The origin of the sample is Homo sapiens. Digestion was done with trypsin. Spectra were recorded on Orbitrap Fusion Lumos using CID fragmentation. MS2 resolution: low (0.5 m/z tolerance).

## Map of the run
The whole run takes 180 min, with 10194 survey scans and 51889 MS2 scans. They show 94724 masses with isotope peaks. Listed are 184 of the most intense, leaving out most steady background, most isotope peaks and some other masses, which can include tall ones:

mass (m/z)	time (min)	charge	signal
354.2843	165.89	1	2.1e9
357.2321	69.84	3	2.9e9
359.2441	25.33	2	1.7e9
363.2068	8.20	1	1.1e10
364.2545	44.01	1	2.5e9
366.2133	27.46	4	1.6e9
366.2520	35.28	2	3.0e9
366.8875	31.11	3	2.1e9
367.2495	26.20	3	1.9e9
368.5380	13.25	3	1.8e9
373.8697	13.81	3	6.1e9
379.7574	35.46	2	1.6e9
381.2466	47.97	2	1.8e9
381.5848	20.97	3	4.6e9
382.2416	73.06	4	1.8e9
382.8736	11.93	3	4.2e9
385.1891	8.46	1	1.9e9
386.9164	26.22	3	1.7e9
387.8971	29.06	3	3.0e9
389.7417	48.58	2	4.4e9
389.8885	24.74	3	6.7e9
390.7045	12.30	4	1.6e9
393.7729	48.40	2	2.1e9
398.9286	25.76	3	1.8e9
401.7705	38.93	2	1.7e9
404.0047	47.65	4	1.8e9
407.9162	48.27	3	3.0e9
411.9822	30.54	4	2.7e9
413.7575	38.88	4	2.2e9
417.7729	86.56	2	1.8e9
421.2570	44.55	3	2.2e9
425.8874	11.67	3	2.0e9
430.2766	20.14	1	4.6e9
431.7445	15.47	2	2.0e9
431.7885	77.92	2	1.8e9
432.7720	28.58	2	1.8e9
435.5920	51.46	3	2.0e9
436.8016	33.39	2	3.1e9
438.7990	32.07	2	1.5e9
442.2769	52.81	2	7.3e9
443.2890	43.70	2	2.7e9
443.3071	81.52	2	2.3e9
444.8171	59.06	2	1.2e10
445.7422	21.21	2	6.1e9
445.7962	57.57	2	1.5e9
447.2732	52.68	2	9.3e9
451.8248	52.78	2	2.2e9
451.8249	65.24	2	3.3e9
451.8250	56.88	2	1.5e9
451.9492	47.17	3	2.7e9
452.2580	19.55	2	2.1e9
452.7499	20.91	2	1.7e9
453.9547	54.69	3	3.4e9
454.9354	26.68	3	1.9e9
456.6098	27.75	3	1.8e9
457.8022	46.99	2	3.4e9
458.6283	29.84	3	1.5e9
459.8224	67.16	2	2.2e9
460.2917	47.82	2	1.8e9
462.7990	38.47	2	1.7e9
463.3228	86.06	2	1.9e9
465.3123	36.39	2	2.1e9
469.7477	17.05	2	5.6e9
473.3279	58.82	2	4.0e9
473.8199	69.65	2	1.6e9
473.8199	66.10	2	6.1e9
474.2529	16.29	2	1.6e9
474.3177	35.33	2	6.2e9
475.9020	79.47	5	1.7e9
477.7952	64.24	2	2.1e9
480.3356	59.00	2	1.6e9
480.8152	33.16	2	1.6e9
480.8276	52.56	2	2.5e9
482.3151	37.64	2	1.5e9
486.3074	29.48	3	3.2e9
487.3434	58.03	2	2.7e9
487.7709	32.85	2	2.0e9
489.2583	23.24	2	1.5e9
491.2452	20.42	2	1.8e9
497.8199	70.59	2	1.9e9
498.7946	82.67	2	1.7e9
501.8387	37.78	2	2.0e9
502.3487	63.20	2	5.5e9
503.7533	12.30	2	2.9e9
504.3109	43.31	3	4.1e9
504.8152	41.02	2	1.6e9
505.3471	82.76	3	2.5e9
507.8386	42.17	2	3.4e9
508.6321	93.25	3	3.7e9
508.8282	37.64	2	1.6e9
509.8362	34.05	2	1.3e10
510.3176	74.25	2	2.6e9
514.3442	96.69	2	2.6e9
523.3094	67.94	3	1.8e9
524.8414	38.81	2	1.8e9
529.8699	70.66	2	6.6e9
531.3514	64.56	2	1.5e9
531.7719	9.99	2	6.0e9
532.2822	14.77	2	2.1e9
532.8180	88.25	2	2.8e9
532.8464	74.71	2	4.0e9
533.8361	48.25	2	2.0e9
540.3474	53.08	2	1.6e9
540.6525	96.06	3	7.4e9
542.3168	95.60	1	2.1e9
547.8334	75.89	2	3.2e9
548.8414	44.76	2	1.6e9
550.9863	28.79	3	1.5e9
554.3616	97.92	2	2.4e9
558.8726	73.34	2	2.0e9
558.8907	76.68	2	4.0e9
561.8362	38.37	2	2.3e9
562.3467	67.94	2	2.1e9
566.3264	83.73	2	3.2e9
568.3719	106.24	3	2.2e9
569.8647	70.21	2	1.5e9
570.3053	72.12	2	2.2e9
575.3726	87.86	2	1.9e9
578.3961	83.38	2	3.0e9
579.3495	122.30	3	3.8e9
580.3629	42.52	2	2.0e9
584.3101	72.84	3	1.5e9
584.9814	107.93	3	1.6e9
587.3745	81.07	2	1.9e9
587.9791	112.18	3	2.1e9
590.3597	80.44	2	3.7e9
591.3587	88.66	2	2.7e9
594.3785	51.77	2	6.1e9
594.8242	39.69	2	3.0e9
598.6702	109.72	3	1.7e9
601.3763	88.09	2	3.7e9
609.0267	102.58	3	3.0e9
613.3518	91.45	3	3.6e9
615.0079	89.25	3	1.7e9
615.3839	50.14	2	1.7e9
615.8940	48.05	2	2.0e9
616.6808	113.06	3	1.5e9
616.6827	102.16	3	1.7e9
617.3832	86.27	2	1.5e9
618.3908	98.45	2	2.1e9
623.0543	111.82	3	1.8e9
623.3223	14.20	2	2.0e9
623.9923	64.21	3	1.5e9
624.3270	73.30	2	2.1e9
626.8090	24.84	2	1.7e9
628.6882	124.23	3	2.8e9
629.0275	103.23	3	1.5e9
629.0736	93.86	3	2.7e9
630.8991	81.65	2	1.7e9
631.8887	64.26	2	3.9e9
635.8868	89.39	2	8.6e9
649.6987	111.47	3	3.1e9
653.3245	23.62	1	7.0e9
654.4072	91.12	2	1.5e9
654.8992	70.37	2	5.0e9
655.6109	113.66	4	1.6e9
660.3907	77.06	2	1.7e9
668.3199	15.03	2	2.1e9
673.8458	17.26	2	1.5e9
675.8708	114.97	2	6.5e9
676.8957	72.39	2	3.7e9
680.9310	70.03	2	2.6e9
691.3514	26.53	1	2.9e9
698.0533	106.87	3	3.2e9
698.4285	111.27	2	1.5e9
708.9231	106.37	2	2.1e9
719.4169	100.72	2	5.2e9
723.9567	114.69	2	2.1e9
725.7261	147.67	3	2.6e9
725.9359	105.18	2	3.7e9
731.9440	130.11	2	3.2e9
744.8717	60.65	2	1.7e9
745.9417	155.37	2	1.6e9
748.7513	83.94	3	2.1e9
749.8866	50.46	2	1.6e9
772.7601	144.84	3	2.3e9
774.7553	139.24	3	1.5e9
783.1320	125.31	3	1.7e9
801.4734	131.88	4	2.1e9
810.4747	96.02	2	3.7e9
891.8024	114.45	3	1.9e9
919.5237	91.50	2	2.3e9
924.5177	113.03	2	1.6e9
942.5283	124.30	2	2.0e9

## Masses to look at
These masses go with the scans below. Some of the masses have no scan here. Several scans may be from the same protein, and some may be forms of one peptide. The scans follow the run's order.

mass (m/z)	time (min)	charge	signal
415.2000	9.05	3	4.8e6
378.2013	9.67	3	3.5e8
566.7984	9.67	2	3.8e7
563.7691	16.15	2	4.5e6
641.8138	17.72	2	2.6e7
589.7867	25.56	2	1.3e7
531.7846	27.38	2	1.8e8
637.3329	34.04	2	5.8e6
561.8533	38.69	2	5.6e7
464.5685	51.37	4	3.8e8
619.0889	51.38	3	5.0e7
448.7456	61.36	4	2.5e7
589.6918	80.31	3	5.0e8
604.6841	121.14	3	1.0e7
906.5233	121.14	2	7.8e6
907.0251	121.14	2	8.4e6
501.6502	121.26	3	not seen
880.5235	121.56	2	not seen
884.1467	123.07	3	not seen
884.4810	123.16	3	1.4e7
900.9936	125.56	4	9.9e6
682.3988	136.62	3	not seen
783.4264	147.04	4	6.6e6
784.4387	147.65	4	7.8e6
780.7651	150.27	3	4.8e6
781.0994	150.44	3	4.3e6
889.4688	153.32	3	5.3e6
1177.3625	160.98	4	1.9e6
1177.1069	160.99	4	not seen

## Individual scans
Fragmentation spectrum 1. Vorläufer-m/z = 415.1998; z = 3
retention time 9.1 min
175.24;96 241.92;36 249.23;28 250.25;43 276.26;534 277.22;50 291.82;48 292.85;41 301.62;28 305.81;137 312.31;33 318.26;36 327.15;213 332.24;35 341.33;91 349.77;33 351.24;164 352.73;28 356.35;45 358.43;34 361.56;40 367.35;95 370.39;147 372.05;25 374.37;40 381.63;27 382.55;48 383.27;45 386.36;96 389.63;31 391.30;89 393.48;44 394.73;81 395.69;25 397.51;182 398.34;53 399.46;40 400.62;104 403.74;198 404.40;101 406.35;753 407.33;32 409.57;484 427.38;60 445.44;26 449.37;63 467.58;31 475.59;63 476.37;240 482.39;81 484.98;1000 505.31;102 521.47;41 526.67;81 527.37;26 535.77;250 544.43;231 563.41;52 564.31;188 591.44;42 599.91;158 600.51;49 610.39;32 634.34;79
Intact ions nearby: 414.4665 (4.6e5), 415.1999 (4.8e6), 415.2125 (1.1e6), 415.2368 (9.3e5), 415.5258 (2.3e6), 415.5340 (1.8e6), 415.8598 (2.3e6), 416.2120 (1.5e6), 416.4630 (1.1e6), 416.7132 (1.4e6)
Best match: [TMT6plex]-HDQENDTR
Conf.: 99%
Source protein: NFX1-type zinc finger-containing protein 1 (ZNFX1, Q9P2E3)
Labelled peaks:
484.98	b6++
276.26	y2
409.57	precursor-H2O+++
370.39	b4++
305.81	b3++
505.31	y4
175.24	y1
367.35	b1
391.30	y3
482.39	b2
634.34	y5
610.39	b3

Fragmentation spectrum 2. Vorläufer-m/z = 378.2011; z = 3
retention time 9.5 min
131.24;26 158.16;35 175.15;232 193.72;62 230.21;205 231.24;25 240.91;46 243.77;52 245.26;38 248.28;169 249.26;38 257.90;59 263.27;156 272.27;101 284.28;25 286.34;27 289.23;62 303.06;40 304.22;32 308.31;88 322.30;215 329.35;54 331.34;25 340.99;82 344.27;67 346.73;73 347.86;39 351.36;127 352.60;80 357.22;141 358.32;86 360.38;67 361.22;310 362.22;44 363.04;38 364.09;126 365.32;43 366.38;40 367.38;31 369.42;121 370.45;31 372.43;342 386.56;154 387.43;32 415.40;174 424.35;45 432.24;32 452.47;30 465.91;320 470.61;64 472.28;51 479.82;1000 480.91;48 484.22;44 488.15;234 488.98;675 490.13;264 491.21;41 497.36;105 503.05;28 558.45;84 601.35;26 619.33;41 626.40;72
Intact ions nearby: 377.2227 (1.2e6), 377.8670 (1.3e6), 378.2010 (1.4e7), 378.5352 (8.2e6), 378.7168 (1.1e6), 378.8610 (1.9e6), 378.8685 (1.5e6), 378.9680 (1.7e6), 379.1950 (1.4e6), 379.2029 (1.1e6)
Best match: [TMT6plex]-RQEEGER
Conf.: 99%
Source protein: Probable ATP-dependent RNA helicase DHX40 (DHX40, Q8IX18)
Labelled peaks:
479.82	b6++
372.43	precursor-H2O+++
361.22	y3
175.15	y1
322.30	b3++
415.40	b5++
497.36	b2-NH3
362.22	y3 iso1
619.33	y5

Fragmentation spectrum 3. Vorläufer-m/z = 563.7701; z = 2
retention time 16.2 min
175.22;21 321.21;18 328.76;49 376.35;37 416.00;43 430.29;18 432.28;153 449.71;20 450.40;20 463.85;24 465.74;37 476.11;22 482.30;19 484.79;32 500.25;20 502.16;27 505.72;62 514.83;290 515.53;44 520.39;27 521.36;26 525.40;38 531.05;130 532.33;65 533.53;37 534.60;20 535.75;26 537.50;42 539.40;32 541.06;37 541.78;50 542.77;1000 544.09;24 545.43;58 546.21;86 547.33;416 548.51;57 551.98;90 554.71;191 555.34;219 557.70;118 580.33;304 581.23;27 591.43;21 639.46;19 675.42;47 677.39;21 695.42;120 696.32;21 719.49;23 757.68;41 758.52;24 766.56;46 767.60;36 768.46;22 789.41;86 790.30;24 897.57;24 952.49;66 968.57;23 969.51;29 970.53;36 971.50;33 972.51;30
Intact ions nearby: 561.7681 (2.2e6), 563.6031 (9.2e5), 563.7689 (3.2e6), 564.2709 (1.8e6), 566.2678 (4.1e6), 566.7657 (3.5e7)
Best match: [TMT6plex]-SDDQNYR
Conf.: 95%
Source protein: Rho GTPase-activating protein 42 (ARHGAP42, A6NI28)
Labelled peaks:
547.33	b3
580.33	y4
554.71	precursor-H2O++
432.28	b2
695.42	y5
789.41	b5
952.49	b6
548.51	b3 iso1
675.42	b4
581.23	y4 iso1
790.30	b5 iso1
677.39	y5-H2O
175.22	y1
696.32	y5 iso1
321.21	y2-NH3

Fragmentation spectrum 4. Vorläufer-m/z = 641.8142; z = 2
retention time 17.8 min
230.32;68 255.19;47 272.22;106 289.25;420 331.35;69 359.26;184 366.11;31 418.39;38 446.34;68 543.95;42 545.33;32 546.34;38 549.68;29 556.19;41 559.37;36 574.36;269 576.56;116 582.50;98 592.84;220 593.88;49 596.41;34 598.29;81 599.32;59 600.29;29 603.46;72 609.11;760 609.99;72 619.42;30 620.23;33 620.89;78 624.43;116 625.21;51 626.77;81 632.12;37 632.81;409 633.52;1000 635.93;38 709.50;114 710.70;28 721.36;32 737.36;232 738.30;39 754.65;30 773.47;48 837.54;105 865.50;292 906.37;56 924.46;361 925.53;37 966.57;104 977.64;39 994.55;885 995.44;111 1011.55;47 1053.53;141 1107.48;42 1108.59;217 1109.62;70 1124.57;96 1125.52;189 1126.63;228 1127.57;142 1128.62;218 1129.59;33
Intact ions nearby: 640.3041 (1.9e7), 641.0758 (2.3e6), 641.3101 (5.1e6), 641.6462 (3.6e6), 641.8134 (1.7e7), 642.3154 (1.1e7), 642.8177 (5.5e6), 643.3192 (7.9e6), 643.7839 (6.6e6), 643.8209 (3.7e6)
Best match: [TMT6plex]-ESQYQENR
Conf.: 99%
Source protein: DISP complex protein LRCH3 (LRCH3, Q96II8)
Labelled peaks:
994.55	b6
289.25	y2
632.81	precursor-H2O++
924.46	y7
865.50	b5
574.36	b3
737.36	b4
1108.59	b7
359.26	b1
709.50	y5
995.44	b6 iso1
272.22	y2-NH3
837.54	y6
966.57	a6
1109.62	b7 iso1
331.35	a1
446.34	b2
738.30	b4 iso1
977.64	b6-NH3
925.53	y7 iso1
710.70	y5 iso1

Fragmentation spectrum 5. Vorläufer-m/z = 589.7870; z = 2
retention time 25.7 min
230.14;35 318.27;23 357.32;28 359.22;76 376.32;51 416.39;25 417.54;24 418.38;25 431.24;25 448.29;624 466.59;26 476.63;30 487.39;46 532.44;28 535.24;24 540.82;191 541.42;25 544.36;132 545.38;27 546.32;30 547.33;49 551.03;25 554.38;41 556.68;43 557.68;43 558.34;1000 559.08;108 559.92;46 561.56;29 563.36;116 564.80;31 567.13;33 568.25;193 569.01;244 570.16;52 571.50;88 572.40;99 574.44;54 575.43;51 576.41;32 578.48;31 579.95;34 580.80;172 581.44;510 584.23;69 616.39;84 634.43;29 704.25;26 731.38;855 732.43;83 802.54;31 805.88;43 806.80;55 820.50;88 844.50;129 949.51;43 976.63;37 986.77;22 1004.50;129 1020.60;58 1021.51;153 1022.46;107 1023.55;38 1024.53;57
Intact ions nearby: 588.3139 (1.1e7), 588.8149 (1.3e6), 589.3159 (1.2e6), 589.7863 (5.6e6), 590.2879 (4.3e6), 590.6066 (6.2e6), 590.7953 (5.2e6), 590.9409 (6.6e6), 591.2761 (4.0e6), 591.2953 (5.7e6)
Best match: [TMT6plex]-EQEDLC[Carbamidomethyl]R
Conf.: 99%
Source protein: NFX1-type zinc finger-containing protein 1 (ZNFX1, Q9P2E3)
Labelled peaks:
731.38	b4
448.29	y3
580.80	precursor-H2O++
844.50	b5
1004.50	b6
563.36	y4
820.50	y6
616.39	b3
732.43	b4 iso1
359.22	b1
487.39	b2
546.32	y4-NH3
431.24	y3-NH3
318.27	y2-NH3

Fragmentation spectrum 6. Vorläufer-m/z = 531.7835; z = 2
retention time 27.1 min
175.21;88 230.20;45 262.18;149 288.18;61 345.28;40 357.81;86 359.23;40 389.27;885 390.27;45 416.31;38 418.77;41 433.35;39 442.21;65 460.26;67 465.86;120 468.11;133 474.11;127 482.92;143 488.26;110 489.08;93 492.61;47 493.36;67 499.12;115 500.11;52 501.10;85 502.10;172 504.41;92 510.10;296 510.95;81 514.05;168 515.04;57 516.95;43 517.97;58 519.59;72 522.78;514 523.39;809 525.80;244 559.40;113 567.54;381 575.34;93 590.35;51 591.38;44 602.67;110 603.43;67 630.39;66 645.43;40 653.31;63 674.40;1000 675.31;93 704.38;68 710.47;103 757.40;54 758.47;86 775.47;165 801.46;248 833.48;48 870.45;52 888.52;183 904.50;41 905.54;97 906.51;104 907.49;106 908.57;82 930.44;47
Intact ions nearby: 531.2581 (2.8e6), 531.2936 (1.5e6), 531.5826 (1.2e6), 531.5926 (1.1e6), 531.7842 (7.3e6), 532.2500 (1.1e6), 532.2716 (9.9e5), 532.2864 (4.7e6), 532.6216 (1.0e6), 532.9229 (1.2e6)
Best match: [TMT6plex]-EEADTLR
Conf.: 95%
Source protein: Mitotic spindle assembly checkpoint protein MAD1 (MAD1L1, Q9Y6D9)
Labelled peaks:
674.40	b4
389.27	y3
522.78	precursor-H2O++
888.52	b6
775.47	b5
559.40	b3
488.26	b2
675.31	b4 iso1
575.34	y5
504.41	y4
175.21	y1
704.38	y6
460.26	a2
757.40	b5-H2O
870.45	b6-H2O
390.27	y3 iso1
359.23	b1

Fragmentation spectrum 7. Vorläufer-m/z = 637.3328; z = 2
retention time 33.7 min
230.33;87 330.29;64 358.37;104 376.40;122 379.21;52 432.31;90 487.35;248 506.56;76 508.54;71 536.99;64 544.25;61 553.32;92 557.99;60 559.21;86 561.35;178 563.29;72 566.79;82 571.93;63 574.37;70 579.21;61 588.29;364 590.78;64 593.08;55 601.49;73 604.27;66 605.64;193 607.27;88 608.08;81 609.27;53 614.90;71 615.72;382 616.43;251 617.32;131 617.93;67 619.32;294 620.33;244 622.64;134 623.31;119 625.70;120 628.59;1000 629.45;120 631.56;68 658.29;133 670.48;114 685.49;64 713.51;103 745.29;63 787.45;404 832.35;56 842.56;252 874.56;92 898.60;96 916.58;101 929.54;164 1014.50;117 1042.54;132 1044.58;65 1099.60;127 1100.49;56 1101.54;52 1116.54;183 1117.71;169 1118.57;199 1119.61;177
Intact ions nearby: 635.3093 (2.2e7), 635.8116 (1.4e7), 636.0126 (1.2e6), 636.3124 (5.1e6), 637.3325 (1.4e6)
Best match: [TMT6plex]-QEPEESLGR
Conf.: 99%
Source protein: Phosphatidylinositol N-acetylglucosaminyltransferase subunit Q (PIGQ, Q9BRB3)
Labelled peaks:
628.59	precursor-H2O++
787.45	y7
842.56	b5
487.35	b2
561.35	y5
929.54	b6
1042.54	b7
1099.60	b8
358.37	b1
713.51	b4
916.58	y8
432.31	y4
685.49	a4
330.29	a1
544.25	y5-NH3
1100.49	b8 iso1

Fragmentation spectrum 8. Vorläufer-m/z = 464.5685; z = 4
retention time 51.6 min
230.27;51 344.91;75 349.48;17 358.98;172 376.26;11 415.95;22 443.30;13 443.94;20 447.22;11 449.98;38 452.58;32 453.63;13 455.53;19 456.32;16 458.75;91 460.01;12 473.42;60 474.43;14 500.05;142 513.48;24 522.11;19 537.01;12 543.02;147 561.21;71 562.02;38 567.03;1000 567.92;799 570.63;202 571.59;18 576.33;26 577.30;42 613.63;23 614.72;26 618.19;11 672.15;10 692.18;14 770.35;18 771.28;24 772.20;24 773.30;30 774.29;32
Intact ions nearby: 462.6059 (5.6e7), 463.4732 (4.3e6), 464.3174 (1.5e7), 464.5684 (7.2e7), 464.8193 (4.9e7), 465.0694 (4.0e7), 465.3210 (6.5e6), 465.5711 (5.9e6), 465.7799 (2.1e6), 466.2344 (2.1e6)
Best match: [TMT6plex]-EK[TMT6plex]PIVK[TMT6plex]PK[TMT6plex]
Conf.: 99%
Source protein: KRR1 small subunit processome component homolog (KRR1, Q13601)
Labelled peaks:
570.63	y6++
358.98	b2++ or b1
500.05	y7+++
473.42	y2
415.95	y3++
474.43	y2 iso1

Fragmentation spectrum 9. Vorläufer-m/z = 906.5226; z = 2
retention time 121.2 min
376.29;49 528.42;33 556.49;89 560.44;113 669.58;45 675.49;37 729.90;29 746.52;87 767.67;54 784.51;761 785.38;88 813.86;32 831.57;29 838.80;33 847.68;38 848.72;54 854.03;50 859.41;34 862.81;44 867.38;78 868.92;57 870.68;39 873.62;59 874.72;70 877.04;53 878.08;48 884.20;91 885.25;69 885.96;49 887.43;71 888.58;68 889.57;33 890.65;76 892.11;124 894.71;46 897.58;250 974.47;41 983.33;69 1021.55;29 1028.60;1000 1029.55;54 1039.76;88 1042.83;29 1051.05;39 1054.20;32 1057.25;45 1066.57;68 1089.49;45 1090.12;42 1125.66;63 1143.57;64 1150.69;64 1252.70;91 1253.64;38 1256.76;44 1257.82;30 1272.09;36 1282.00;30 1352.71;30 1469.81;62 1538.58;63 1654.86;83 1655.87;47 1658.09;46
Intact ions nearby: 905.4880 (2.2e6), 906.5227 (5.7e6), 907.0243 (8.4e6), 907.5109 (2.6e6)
Best match: [TMT6plex]-INVLDPGQWPSK[TMT6plex]
Conf.: 99%
Source protein: NFX1-type zinc finger-containing protein 1 (ZNFX1, Q9P2E3)
Labelled peaks:
1028.60	y7
784.51	b5
897.58	precursor-H2O++
560.44	y3
1252.70	b9
556.49	b3
785.38	b5 iso1
746.52	y4
874.72	y5
1066.57	b8
1143.57	y8
1125.66	y8-H2O
1469.81	y11
1029.55	y7 iso1
767.67	b5-NH3
376.29	y1
1256.76	y9
1253.64	b9 iso1
528.42	a3
1257.82	y9 iso1

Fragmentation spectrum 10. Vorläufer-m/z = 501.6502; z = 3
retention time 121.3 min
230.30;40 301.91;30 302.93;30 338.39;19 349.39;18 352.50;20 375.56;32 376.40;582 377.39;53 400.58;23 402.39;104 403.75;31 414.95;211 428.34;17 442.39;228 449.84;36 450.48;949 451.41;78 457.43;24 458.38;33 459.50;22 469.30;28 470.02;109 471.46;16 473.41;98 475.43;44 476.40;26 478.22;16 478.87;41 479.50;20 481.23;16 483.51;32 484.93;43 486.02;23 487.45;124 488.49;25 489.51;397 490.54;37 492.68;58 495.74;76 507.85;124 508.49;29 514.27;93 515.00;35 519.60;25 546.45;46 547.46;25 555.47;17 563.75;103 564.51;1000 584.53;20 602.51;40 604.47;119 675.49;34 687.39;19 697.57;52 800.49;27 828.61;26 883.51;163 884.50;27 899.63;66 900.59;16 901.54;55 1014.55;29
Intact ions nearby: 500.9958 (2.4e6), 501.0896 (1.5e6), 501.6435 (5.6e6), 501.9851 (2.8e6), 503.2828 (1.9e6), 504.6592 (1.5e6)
Best match: [TMT6plex]-AAVIIMAVEK[TMT6plex]
Conf.: 80%
Labelled peaks:
564.51	b9++
450.48	b7++
376.40	y1
414.95	b6++
507.85	y7-H2O++
487.45	y2-H2O
604.47	y3
899.63	b7
377.39	y1 iso1
697.57	b5
675.49	y4
828.61	b6
488.49	y2-H2O iso1
900.59	b7 iso1

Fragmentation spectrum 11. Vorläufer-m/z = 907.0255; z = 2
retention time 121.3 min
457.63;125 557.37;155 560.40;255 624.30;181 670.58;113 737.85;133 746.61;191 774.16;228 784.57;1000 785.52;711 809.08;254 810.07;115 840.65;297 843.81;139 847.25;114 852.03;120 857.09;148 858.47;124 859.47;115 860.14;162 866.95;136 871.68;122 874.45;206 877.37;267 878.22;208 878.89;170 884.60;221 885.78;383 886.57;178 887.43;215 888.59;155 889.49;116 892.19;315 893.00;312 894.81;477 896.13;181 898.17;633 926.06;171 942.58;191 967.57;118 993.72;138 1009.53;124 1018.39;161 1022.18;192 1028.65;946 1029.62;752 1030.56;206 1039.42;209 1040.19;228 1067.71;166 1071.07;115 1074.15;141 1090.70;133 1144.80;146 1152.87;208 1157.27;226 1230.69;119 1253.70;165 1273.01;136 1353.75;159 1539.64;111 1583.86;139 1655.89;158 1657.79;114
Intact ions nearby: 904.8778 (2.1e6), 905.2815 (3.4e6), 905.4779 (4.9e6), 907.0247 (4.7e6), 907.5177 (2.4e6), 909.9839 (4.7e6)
Best match: [TMT6plex]-IN[Deamidated]VLDPGQWPSK[TMT6plex]
Conf.: 40%
Source protein: NFX1-type zinc finger-containing protein 1 (ZNFX1, Q9P2E3), if the peptide is right
Labelled peaks:
1028.65	y7
1029.62	y7 iso1
898.17	precursor-H2O++
560.40	y3
874.45	y5
746.61	y4
1067.71	b8
1253.70	b9
557.37	b3
670.58	b4

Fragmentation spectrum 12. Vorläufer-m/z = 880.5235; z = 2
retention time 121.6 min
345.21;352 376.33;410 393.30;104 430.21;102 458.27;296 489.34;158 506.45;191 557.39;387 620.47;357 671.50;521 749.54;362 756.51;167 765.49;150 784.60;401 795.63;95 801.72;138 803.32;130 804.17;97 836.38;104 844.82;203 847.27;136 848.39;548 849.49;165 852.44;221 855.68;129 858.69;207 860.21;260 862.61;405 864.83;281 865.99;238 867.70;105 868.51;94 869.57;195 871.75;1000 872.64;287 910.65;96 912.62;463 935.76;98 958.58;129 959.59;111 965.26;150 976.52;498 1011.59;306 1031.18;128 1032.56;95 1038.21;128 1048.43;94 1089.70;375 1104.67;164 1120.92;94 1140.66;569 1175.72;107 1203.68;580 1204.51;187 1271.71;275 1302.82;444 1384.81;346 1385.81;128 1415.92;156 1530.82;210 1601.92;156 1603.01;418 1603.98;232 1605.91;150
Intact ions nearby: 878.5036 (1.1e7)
Best match: [TMT6plex]-DIVNLQVEMIK[TMT6plex]
Conf.: 99%
Source protein: Protein NEDD1 (NEDD1, Q8NHV4)
Labelled peaks:
871.75	precursor-H2O++
1203.68	y8
1140.66	b8
848.39	y5
671.50	b4
976.52	y6
912.62	b6
1302.82	y9
376.33	y1
784.60	b5
557.39	b3
1089.70	y7
749.54	y4
620.47	y3
345.21	b1
1384.81	b10
1011.59	b7
458.27	b2
1271.71	b9
1204.51	y8 iso1
756.51	a5
849.49	y5 iso1
489.34	y2
1415.92	y10
958.58	y6-H2O
1385.81	b10 iso1
430.21	a2

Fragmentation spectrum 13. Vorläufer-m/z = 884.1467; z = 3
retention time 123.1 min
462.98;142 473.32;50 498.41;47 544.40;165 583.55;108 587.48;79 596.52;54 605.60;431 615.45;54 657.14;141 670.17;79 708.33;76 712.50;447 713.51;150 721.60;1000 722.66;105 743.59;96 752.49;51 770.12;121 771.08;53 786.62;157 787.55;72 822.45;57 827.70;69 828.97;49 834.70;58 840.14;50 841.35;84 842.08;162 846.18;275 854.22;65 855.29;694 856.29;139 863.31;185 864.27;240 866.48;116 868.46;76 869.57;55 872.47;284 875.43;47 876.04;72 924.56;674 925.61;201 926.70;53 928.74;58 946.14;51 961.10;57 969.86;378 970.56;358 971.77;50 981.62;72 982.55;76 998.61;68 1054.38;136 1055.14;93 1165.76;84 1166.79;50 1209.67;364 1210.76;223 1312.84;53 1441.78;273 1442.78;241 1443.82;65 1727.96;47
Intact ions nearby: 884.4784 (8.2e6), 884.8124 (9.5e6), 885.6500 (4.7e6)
Best match: [TMT6plex]-LDHINFPVFEPSTPDPAPAK[TMT6plex]
Conf.: 99%
Source protein: Nonsense-mediated mRNA decay factor SMG8 (SMG8, Q8ND04)
Labelled peaks:
721.60	b10++
924.56	y7
712.50	y5
605.60	y10++
969.86	b15++
1209.67	y10
1441.78	b10
1442.78	b10 iso1
864.27	b13++
1210.76	y10 iso1
925.61	y7 iso1
544.40	y3
713.51	y5 iso1
462.98	y7++
657.14	b9++
1054.38	b17++
770.12	b11++
583.55	b8++
743.59	y12++
1165.76	b8
841.35	y14++
670.17	y11++
708.33	b4
961.10	b15-H2O++
822.45	b5
596.52	y10-H2O++
615.45	y4
1312.84	b9
1166.79	b8 iso1

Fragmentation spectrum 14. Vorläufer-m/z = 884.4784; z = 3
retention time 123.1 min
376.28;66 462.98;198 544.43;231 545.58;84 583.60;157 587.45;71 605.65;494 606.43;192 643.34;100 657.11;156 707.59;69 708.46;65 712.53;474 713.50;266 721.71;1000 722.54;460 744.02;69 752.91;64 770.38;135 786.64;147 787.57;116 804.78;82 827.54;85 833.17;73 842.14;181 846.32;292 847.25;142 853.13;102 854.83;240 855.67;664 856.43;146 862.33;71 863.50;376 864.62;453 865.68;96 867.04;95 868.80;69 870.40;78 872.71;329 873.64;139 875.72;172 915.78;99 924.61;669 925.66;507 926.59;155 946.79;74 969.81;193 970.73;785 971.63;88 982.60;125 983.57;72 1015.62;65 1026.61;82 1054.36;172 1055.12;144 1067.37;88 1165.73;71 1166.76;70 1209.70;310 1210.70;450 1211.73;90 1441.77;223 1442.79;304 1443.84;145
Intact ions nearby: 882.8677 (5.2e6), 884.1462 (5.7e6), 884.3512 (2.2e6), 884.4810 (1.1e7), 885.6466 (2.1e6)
Best match: no confident match

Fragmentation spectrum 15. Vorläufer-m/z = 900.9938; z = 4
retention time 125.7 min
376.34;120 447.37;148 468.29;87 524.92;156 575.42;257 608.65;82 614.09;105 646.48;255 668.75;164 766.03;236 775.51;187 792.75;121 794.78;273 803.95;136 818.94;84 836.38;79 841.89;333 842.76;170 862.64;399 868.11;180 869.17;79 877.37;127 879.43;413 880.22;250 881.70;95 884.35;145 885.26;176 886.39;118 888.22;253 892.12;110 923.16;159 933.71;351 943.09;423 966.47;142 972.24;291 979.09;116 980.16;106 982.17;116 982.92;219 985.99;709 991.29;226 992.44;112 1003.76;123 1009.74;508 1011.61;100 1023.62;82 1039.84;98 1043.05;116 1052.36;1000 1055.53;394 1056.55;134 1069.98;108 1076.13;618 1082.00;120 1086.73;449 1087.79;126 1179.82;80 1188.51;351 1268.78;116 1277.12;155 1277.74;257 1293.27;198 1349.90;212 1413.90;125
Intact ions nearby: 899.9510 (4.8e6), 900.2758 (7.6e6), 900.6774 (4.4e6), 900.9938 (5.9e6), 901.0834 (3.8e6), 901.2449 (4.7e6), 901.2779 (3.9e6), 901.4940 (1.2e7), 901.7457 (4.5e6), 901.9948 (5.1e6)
Best match: [TMT6plex]-TPLQHELPAWSERPPTFGTPLLQEAQAK[TMT6plex]
Conf.: 99%
Source protein: 5'-nucleotidase domain-containing protein 3 (NT5DC3, Q86UY8)
Labelled peaks:
1052.36	b26+++
985.99	b24+++
1076.13	b27+++
1009.74	b25+++
943.09	b23+++
862.64	b21+++
1188.51	b19++
575.42	y3
646.48	y4
888.22	b13++
1349.90	b22++
1293.27	b21++
775.51	y5
524.92	b7++
1277.12	y21++
447.37	y2
1413.90	b23++
792.75	b19+++
376.34	y1
614.09	y9++
468.29	b6++

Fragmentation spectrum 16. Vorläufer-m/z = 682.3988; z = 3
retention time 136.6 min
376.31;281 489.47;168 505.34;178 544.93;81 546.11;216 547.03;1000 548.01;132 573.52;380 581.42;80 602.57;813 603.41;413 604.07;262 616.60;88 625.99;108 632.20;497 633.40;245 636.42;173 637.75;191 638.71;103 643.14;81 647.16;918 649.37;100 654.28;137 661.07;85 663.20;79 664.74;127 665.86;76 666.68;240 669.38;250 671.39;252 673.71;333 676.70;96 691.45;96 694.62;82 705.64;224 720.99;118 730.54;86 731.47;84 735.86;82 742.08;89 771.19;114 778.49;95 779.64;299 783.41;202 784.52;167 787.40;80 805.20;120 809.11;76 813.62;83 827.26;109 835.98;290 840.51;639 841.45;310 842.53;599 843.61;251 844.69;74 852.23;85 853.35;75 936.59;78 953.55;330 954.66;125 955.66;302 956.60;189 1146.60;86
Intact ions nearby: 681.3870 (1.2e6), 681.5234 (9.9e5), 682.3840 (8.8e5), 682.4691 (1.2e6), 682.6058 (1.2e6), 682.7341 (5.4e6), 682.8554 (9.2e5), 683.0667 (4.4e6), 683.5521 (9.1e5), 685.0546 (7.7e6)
Best match: [TMT6plex]-ILVATDIHLGFMEK[TMT6plex]
Conf.: 99%
Source protein: Double-strand break repair protein MRE11 (MRE11, P49959)
Labelled peaks:
547.03	b8++
602.57	y8++
840.51	y5
842.53	b6
632.20	b10++
953.55	y6
841.45	y5 iso1
955.66	b7
376.31	y1
843.61	b6 iso1
705.64	b11++
546.11	y7++
783.41	y4
956.60	b7 iso1
505.34	y2
636.42	y3
954.66	y6 iso1
771.19	b12++
676.70	precursor-H2O+++
852.23	y13++
936.59	y6-NH3

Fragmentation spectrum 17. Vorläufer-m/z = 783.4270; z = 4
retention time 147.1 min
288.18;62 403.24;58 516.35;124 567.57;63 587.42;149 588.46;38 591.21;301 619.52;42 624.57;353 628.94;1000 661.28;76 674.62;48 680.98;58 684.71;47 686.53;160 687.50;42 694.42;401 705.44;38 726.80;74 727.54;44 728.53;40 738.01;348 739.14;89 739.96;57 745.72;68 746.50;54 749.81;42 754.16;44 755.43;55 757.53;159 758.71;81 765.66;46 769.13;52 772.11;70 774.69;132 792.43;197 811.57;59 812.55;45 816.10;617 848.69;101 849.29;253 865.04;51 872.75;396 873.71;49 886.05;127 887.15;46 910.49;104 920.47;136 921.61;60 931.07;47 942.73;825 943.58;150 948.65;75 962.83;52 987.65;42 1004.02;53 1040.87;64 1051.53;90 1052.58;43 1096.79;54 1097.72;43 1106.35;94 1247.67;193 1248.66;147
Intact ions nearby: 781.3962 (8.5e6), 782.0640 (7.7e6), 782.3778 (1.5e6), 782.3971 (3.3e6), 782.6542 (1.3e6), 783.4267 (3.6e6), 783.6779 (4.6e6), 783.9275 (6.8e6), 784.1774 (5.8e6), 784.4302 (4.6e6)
Best match: [TMT6plex]-AFQAHK[TMT6plex]EENWALPVMYAVALDLR
Conf.: 99%
Source protein: PCI domain-containing protein 2 (PCID2, Q5JVF3)
Labelled peaks:
628.94	b12+++
942.73	b12++
816.10	b17+++
694.42	b14+++
872.75	b19+++
624.57	y11++
738.01	b15+++
591.21	b11+++
792.43	b16+++
1247.67	y11
686.53	y6
757.53	y7
587.42	y5
1248.66	y11 iso1
920.47	y8
886.05	b11++
516.35	y4
910.49	b20+++
1106.35	b15++
1051.53	y9
758.71	y7 iso1
288.18	y2
921.61	y8 iso1
403.24	y3
680.98	y12++
931.07	y16++
1052.58	y9 iso1
687.50	y6 iso1
588.46	y5 iso1

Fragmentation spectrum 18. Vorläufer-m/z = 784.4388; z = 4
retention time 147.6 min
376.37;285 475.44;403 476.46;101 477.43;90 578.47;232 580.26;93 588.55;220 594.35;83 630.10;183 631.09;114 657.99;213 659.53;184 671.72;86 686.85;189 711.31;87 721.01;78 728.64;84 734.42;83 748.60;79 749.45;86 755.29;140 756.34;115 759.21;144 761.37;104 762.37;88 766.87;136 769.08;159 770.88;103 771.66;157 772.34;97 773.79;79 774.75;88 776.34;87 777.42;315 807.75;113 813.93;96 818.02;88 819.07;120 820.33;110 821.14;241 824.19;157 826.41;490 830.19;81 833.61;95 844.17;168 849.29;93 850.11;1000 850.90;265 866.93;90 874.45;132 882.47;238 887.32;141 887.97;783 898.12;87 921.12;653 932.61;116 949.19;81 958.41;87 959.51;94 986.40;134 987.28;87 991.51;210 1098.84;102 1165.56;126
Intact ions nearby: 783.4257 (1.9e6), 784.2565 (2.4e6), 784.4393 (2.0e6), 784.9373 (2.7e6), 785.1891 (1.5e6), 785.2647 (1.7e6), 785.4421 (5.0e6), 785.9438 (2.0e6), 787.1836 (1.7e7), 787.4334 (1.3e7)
Best match: [TMT6plex]-GELVC[Carbamidomethyl]LEEVLQNK[TMT6plex]DNEFALVK[TMT6plex]
Conf.: 90%
Source protein: RB1-inducible coiled-coil protein 1 (RB1CC1, Q8TDY2)
Labelled peaks:
475.44	y2
376.37	y1
588.55	y3
659.53	y4
986.40	b13++
807.75	b12++
476.46	y2 iso1

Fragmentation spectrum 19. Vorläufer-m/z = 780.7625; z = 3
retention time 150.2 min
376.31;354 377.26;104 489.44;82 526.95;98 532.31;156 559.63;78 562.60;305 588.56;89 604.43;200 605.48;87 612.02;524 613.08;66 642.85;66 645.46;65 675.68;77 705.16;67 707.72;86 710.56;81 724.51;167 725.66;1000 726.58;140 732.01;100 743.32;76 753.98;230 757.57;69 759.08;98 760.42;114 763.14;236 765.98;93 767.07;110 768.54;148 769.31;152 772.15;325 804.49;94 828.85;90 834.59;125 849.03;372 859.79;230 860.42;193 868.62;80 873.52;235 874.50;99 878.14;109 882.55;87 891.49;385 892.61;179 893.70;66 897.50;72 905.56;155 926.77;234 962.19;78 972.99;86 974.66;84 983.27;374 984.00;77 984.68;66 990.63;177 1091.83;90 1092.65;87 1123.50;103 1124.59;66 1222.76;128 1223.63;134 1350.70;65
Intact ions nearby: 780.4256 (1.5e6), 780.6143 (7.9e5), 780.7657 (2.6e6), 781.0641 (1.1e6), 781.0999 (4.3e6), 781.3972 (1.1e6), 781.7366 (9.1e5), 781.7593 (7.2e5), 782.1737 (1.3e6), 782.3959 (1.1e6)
Best match: [TMT6plex]-TGVAFFEAAVQVGTEDLK[TMT6plex]
Conf.: 99%
Source protein: G-protein-signaling modulator 1 (GPSM1, Q86YR5)
Labelled peaks:
725.66	b12++
612.02	b10++
891.49	y6
983.27	b17++
376.31	y1
562.60	b9++
873.52	y6-H2O
926.77	b16++
753.98	b13++
604.43	y3
892.61	y6 iso1
990.63	y7
1222.76	b10
834.59	y5
377.26	y1 iso1
1123.50	b9
526.95	b8++
804.49	b14++
605.48	y3 iso1
489.44	y2
1124.59	b9 iso1
1350.70	b11

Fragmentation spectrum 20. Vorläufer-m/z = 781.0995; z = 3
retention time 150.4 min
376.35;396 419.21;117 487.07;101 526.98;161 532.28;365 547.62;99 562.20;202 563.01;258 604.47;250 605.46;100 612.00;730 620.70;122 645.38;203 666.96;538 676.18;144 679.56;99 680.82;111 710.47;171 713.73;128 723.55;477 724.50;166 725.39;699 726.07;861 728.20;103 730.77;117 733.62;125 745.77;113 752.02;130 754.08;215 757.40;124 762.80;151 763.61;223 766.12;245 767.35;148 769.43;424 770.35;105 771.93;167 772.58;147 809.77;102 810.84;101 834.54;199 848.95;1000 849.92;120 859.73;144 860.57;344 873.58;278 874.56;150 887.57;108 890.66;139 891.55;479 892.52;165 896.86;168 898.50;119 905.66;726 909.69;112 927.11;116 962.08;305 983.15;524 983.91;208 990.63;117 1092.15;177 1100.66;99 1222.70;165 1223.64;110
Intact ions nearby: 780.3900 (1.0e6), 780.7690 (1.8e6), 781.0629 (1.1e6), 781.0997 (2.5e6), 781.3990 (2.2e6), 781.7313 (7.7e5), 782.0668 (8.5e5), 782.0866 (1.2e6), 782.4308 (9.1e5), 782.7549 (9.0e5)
Best match: [TMT6plex]-TGVAFFEAAVQVGTEDLK[TMT6plex] isolated at M+1
Conf.: 90%
Source protein: G-protein-signaling modulator 1 (GPSM1, Q86YR5)
Labelled peaks:
612.00	b10++
725.39	b12++
666.96	b11-H2O++
983.15	b17++
891.55	y6
376.35	y1
873.58	y6-H2O
604.47	y3
754.08	b13++
834.54	y5
892.52	y6 iso1
1222.70	b10
874.56	y6-H2O iso1
676.18	b11++
733.62	y4
990.63	y7
680.82	y11++
1223.64	b10 iso1
605.46	y3 iso1
1100.66	y8-H2O

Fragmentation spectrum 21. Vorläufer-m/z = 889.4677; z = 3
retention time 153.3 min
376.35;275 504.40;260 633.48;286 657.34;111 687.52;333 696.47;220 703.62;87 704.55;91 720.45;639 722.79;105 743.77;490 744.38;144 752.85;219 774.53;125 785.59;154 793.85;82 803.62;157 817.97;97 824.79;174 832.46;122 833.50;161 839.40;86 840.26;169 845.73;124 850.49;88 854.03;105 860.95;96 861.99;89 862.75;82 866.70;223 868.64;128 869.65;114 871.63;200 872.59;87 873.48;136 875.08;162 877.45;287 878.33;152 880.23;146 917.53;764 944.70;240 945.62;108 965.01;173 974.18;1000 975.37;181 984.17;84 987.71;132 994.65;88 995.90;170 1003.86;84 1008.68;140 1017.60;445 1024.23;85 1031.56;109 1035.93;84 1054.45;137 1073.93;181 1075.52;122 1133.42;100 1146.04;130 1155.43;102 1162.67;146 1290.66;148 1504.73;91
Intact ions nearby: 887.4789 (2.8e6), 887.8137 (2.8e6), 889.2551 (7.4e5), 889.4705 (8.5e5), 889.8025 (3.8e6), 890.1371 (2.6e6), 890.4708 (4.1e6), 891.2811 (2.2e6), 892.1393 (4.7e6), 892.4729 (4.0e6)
Best match: [TMT6plex]-AAQSLDEMSQTITDLLSEQK[TMT6plex]
Conf.: 99%
Source protein: RB1-inducible coiled-coil protein 1 (RB1CC1, Q8TDY2)
Labelled peaks:
974.18	b16++
917.53	b15++
720.45	y4
743.77	b12-H2O++ or y11-H2O++
1017.60	b17++
687.52	b11-H2O++
633.48	y3
376.35	y1
504.40	y2
696.47	b11++
752.85	b12++ or y11++
965.01	b16-H2O++
833.50	y5
803.62	b13++
1290.66	b10
1162.67	y8
1008.68	b17-H2O++
1146.04	b19++
1075.52	b8
860.95	b14++
1504.73	b12
984.17	y15++

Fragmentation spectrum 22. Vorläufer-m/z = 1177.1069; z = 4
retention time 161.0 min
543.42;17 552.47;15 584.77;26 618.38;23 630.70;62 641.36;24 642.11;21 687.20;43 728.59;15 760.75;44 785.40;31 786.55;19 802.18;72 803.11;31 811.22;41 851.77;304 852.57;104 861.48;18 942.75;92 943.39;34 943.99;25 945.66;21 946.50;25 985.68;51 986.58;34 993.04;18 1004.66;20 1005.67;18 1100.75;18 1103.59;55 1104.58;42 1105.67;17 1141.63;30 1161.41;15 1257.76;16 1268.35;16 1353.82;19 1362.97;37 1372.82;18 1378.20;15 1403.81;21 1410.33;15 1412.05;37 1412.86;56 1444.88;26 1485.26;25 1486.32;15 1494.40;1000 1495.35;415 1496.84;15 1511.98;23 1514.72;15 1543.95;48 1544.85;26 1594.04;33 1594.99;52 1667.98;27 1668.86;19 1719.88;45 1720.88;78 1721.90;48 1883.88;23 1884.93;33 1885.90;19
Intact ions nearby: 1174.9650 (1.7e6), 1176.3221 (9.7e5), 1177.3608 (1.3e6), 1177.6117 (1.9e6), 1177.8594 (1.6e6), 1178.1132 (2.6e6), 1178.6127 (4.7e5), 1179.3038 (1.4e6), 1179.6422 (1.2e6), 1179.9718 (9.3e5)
Best match: [TMT6plex]-VLTNQSINC[Carbamidomethyl]LFTVPANQAFVYIVPGSQEEDPVGMLLDQLR
Conf.: 90%
Source protein: Nonsense-mediated mRNA decay factor SMG8 (SMG8, Q8ND04)
Labelled peaks:
942.75	y17++
985.68	b7
1719.88	b13
1412.05	b23++
986.58	b7 iso1
1884.93	y17 iso1
1594.04	y29++
785.40	b5
1141.63	y10
1883.88	y17
945.66	y8
786.55	b5 iso1

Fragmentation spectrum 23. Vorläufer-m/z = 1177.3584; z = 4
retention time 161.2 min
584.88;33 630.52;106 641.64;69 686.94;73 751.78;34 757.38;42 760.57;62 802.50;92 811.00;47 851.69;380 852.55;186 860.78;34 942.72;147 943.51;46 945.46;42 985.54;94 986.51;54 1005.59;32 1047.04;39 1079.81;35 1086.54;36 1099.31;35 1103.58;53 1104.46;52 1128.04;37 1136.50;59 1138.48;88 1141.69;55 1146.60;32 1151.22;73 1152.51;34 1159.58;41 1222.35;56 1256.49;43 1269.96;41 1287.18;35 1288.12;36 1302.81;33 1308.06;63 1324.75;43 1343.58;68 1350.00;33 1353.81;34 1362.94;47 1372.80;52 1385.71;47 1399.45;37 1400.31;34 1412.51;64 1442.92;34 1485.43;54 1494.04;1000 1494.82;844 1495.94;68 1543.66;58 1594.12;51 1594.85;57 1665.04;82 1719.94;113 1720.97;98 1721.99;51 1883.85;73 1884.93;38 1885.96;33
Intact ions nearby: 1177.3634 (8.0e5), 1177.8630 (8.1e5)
Best match: [TMT6plex]-VLTNQSINC[Carbamidomethyl]LFTVPANQAFVYIVPGSQEEDPVGMLLDQLR isolated at M+1
Conf.: 50%
Next best: [TMT6plex]-VLTNQSINC[Carbamidomethyl]LFTVPAN[Deamidated]QAFVYIVPGSQEEDPVGMLLDQLR (30%); [TMT6plex]-VLTNQSINC[Carbamidomethyl]LFTVPANQ[Deamidated]AFVYIVPGSQEEDPVGMLLDQLR (5%)
Source protein: Nonsense-mediated mRNA decay factor SMG8 (SMG8, Q8ND04)
Labelled peaks for the first candidate:
1494.04	y27++
942.72	y17++
1719.94	b13
630.52	b9++
1720.97	b13 iso1
985.54	b7
1883.85	y17
1141.69	y10
986.51	b7 iso1
1372.80	b10
1385.71	y12
1256.49	y11
945.46	y8
757.38	y6
1884.93	y17 iso1

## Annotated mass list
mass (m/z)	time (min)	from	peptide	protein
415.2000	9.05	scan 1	[TMT6plex]-HDQENDTR	ZNFX1
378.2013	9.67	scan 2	[TMT6plex]-RQEEGER	DHX40
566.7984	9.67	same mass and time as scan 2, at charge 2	[TMT6plex]-RQEEGER	DHX40
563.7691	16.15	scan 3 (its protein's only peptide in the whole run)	[TMT6plex]-SDDQNYR	ARHGAP42 (rests on one peptide)
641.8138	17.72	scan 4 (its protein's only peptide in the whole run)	[TMT6plex]-ESQYQENR	LRCH3 (rests on one peptide)
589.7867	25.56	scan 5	[TMT6plex]-EQEDLC[Carbamidomethyl]R	ZNFX1
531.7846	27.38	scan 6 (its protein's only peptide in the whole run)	[TMT6plex]-EEADTLR	MAD1L1 (rests on one peptide)
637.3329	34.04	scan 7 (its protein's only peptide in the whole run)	[TMT6plex]-QEPEESLGR	PIGQ (rests on one peptide)
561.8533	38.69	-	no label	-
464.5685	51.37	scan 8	[TMT6plex]-EK[TMT6plex]PIVK[TMT6plex]PK[TMT6plex]	KRR1
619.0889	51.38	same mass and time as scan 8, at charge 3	[TMT6plex]-EK[TMT6plex]PIVK[TMT6plex]PK[TMT6plex]	KRR1
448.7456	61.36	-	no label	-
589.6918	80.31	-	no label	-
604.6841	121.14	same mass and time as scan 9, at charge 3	[TMT6plex]-INVLDPGQWPSK[TMT6plex]	ZNFX1
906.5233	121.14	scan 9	[TMT6plex]-INVLDPGQWPSK[TMT6plex]	ZNFX1
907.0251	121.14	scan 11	[TMT6plex]-IN[Deamidated]VLDPGQWPSK[TMT6plex] (only a guess)	ZNFX1, if the peptide is right
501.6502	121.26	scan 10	[TMT6plex]-AAVIIMAVEK[TMT6plex] (uncertain)	-
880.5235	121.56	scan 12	[TMT6plex]-DIVNLQVEMIK[TMT6plex]	NEDD1
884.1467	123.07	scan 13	[TMT6plex]-LDHINFPVFEPSTPDPAPAK[TMT6plex]	SMG8
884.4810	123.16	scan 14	no label	-
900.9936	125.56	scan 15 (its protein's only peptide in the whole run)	[TMT6plex]-TPLQHELPAWSERPPTFGTPLLQEAQAK[TMT6plex]	NT5DC3 (rests on one peptide)
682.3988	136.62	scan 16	[TMT6plex]-ILVATDIHLGFMEK[TMT6plex]	MRE11
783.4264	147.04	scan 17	[TMT6plex]-AFQAHK[TMT6plex]EENWALPVMYAVALDLR	PCID2
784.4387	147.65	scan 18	[TMT6plex]-GELVC[Carbamidomethyl]LEEVLQNK[TMT6plex]DNEFALVK[TMT6plex]	RB1CC1
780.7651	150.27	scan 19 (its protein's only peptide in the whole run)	[TMT6plex]-TGVAFFEAAVQVGTEDLK[TMT6plex]	GPSM1 (rests on one peptide)
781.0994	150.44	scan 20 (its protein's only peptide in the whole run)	[TMT6plex]-TGVAFFEAAVQVGTEDLK[TMT6plex] isolated at M+1	GPSM1 (rests on one peptide)
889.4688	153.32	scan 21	[TMT6plex]-AAQSLDEMSQTITDLLSEQK[TMT6plex]	RB1CC1
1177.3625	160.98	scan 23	[TMT6plex]-VLTNQSINC[Carbamidomethyl]LFTVPANQAFVYIVPGSQEEDPVGMLLDQLR isolated at M+1 (uncertain)	SMG8
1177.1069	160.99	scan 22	[TMT6plex]-VLTNQSINC[Carbamidomethyl]LFTVPANQAFVYIVPGSQEEDPVGMLLDQLR	SMG8

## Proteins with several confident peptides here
- Scans 1, 5 and 9: 3 peptides of NFX1-type zinc finger-containing protein 1 (ZNFX1, Q9P2E3). These scans cover residues 97-104, 473-479 and 582-593 of its 1918 residues. Scan 11 may belong here too.
- Scans 13, 22 and 23: 2 peptides of Nonsense-mediated mRNA decay factor SMG8 (SMG8, Q8ND04). These scans cover residues 317-356 and 645-664 of its 991 residues.
- Scans 18 and 21: 2 peptides of RB1-inducible coiled-coil protein 1 (RB1CC1, Q8TDY2). These scans cover residues 621-640 and 897-917 of its 1594 residues.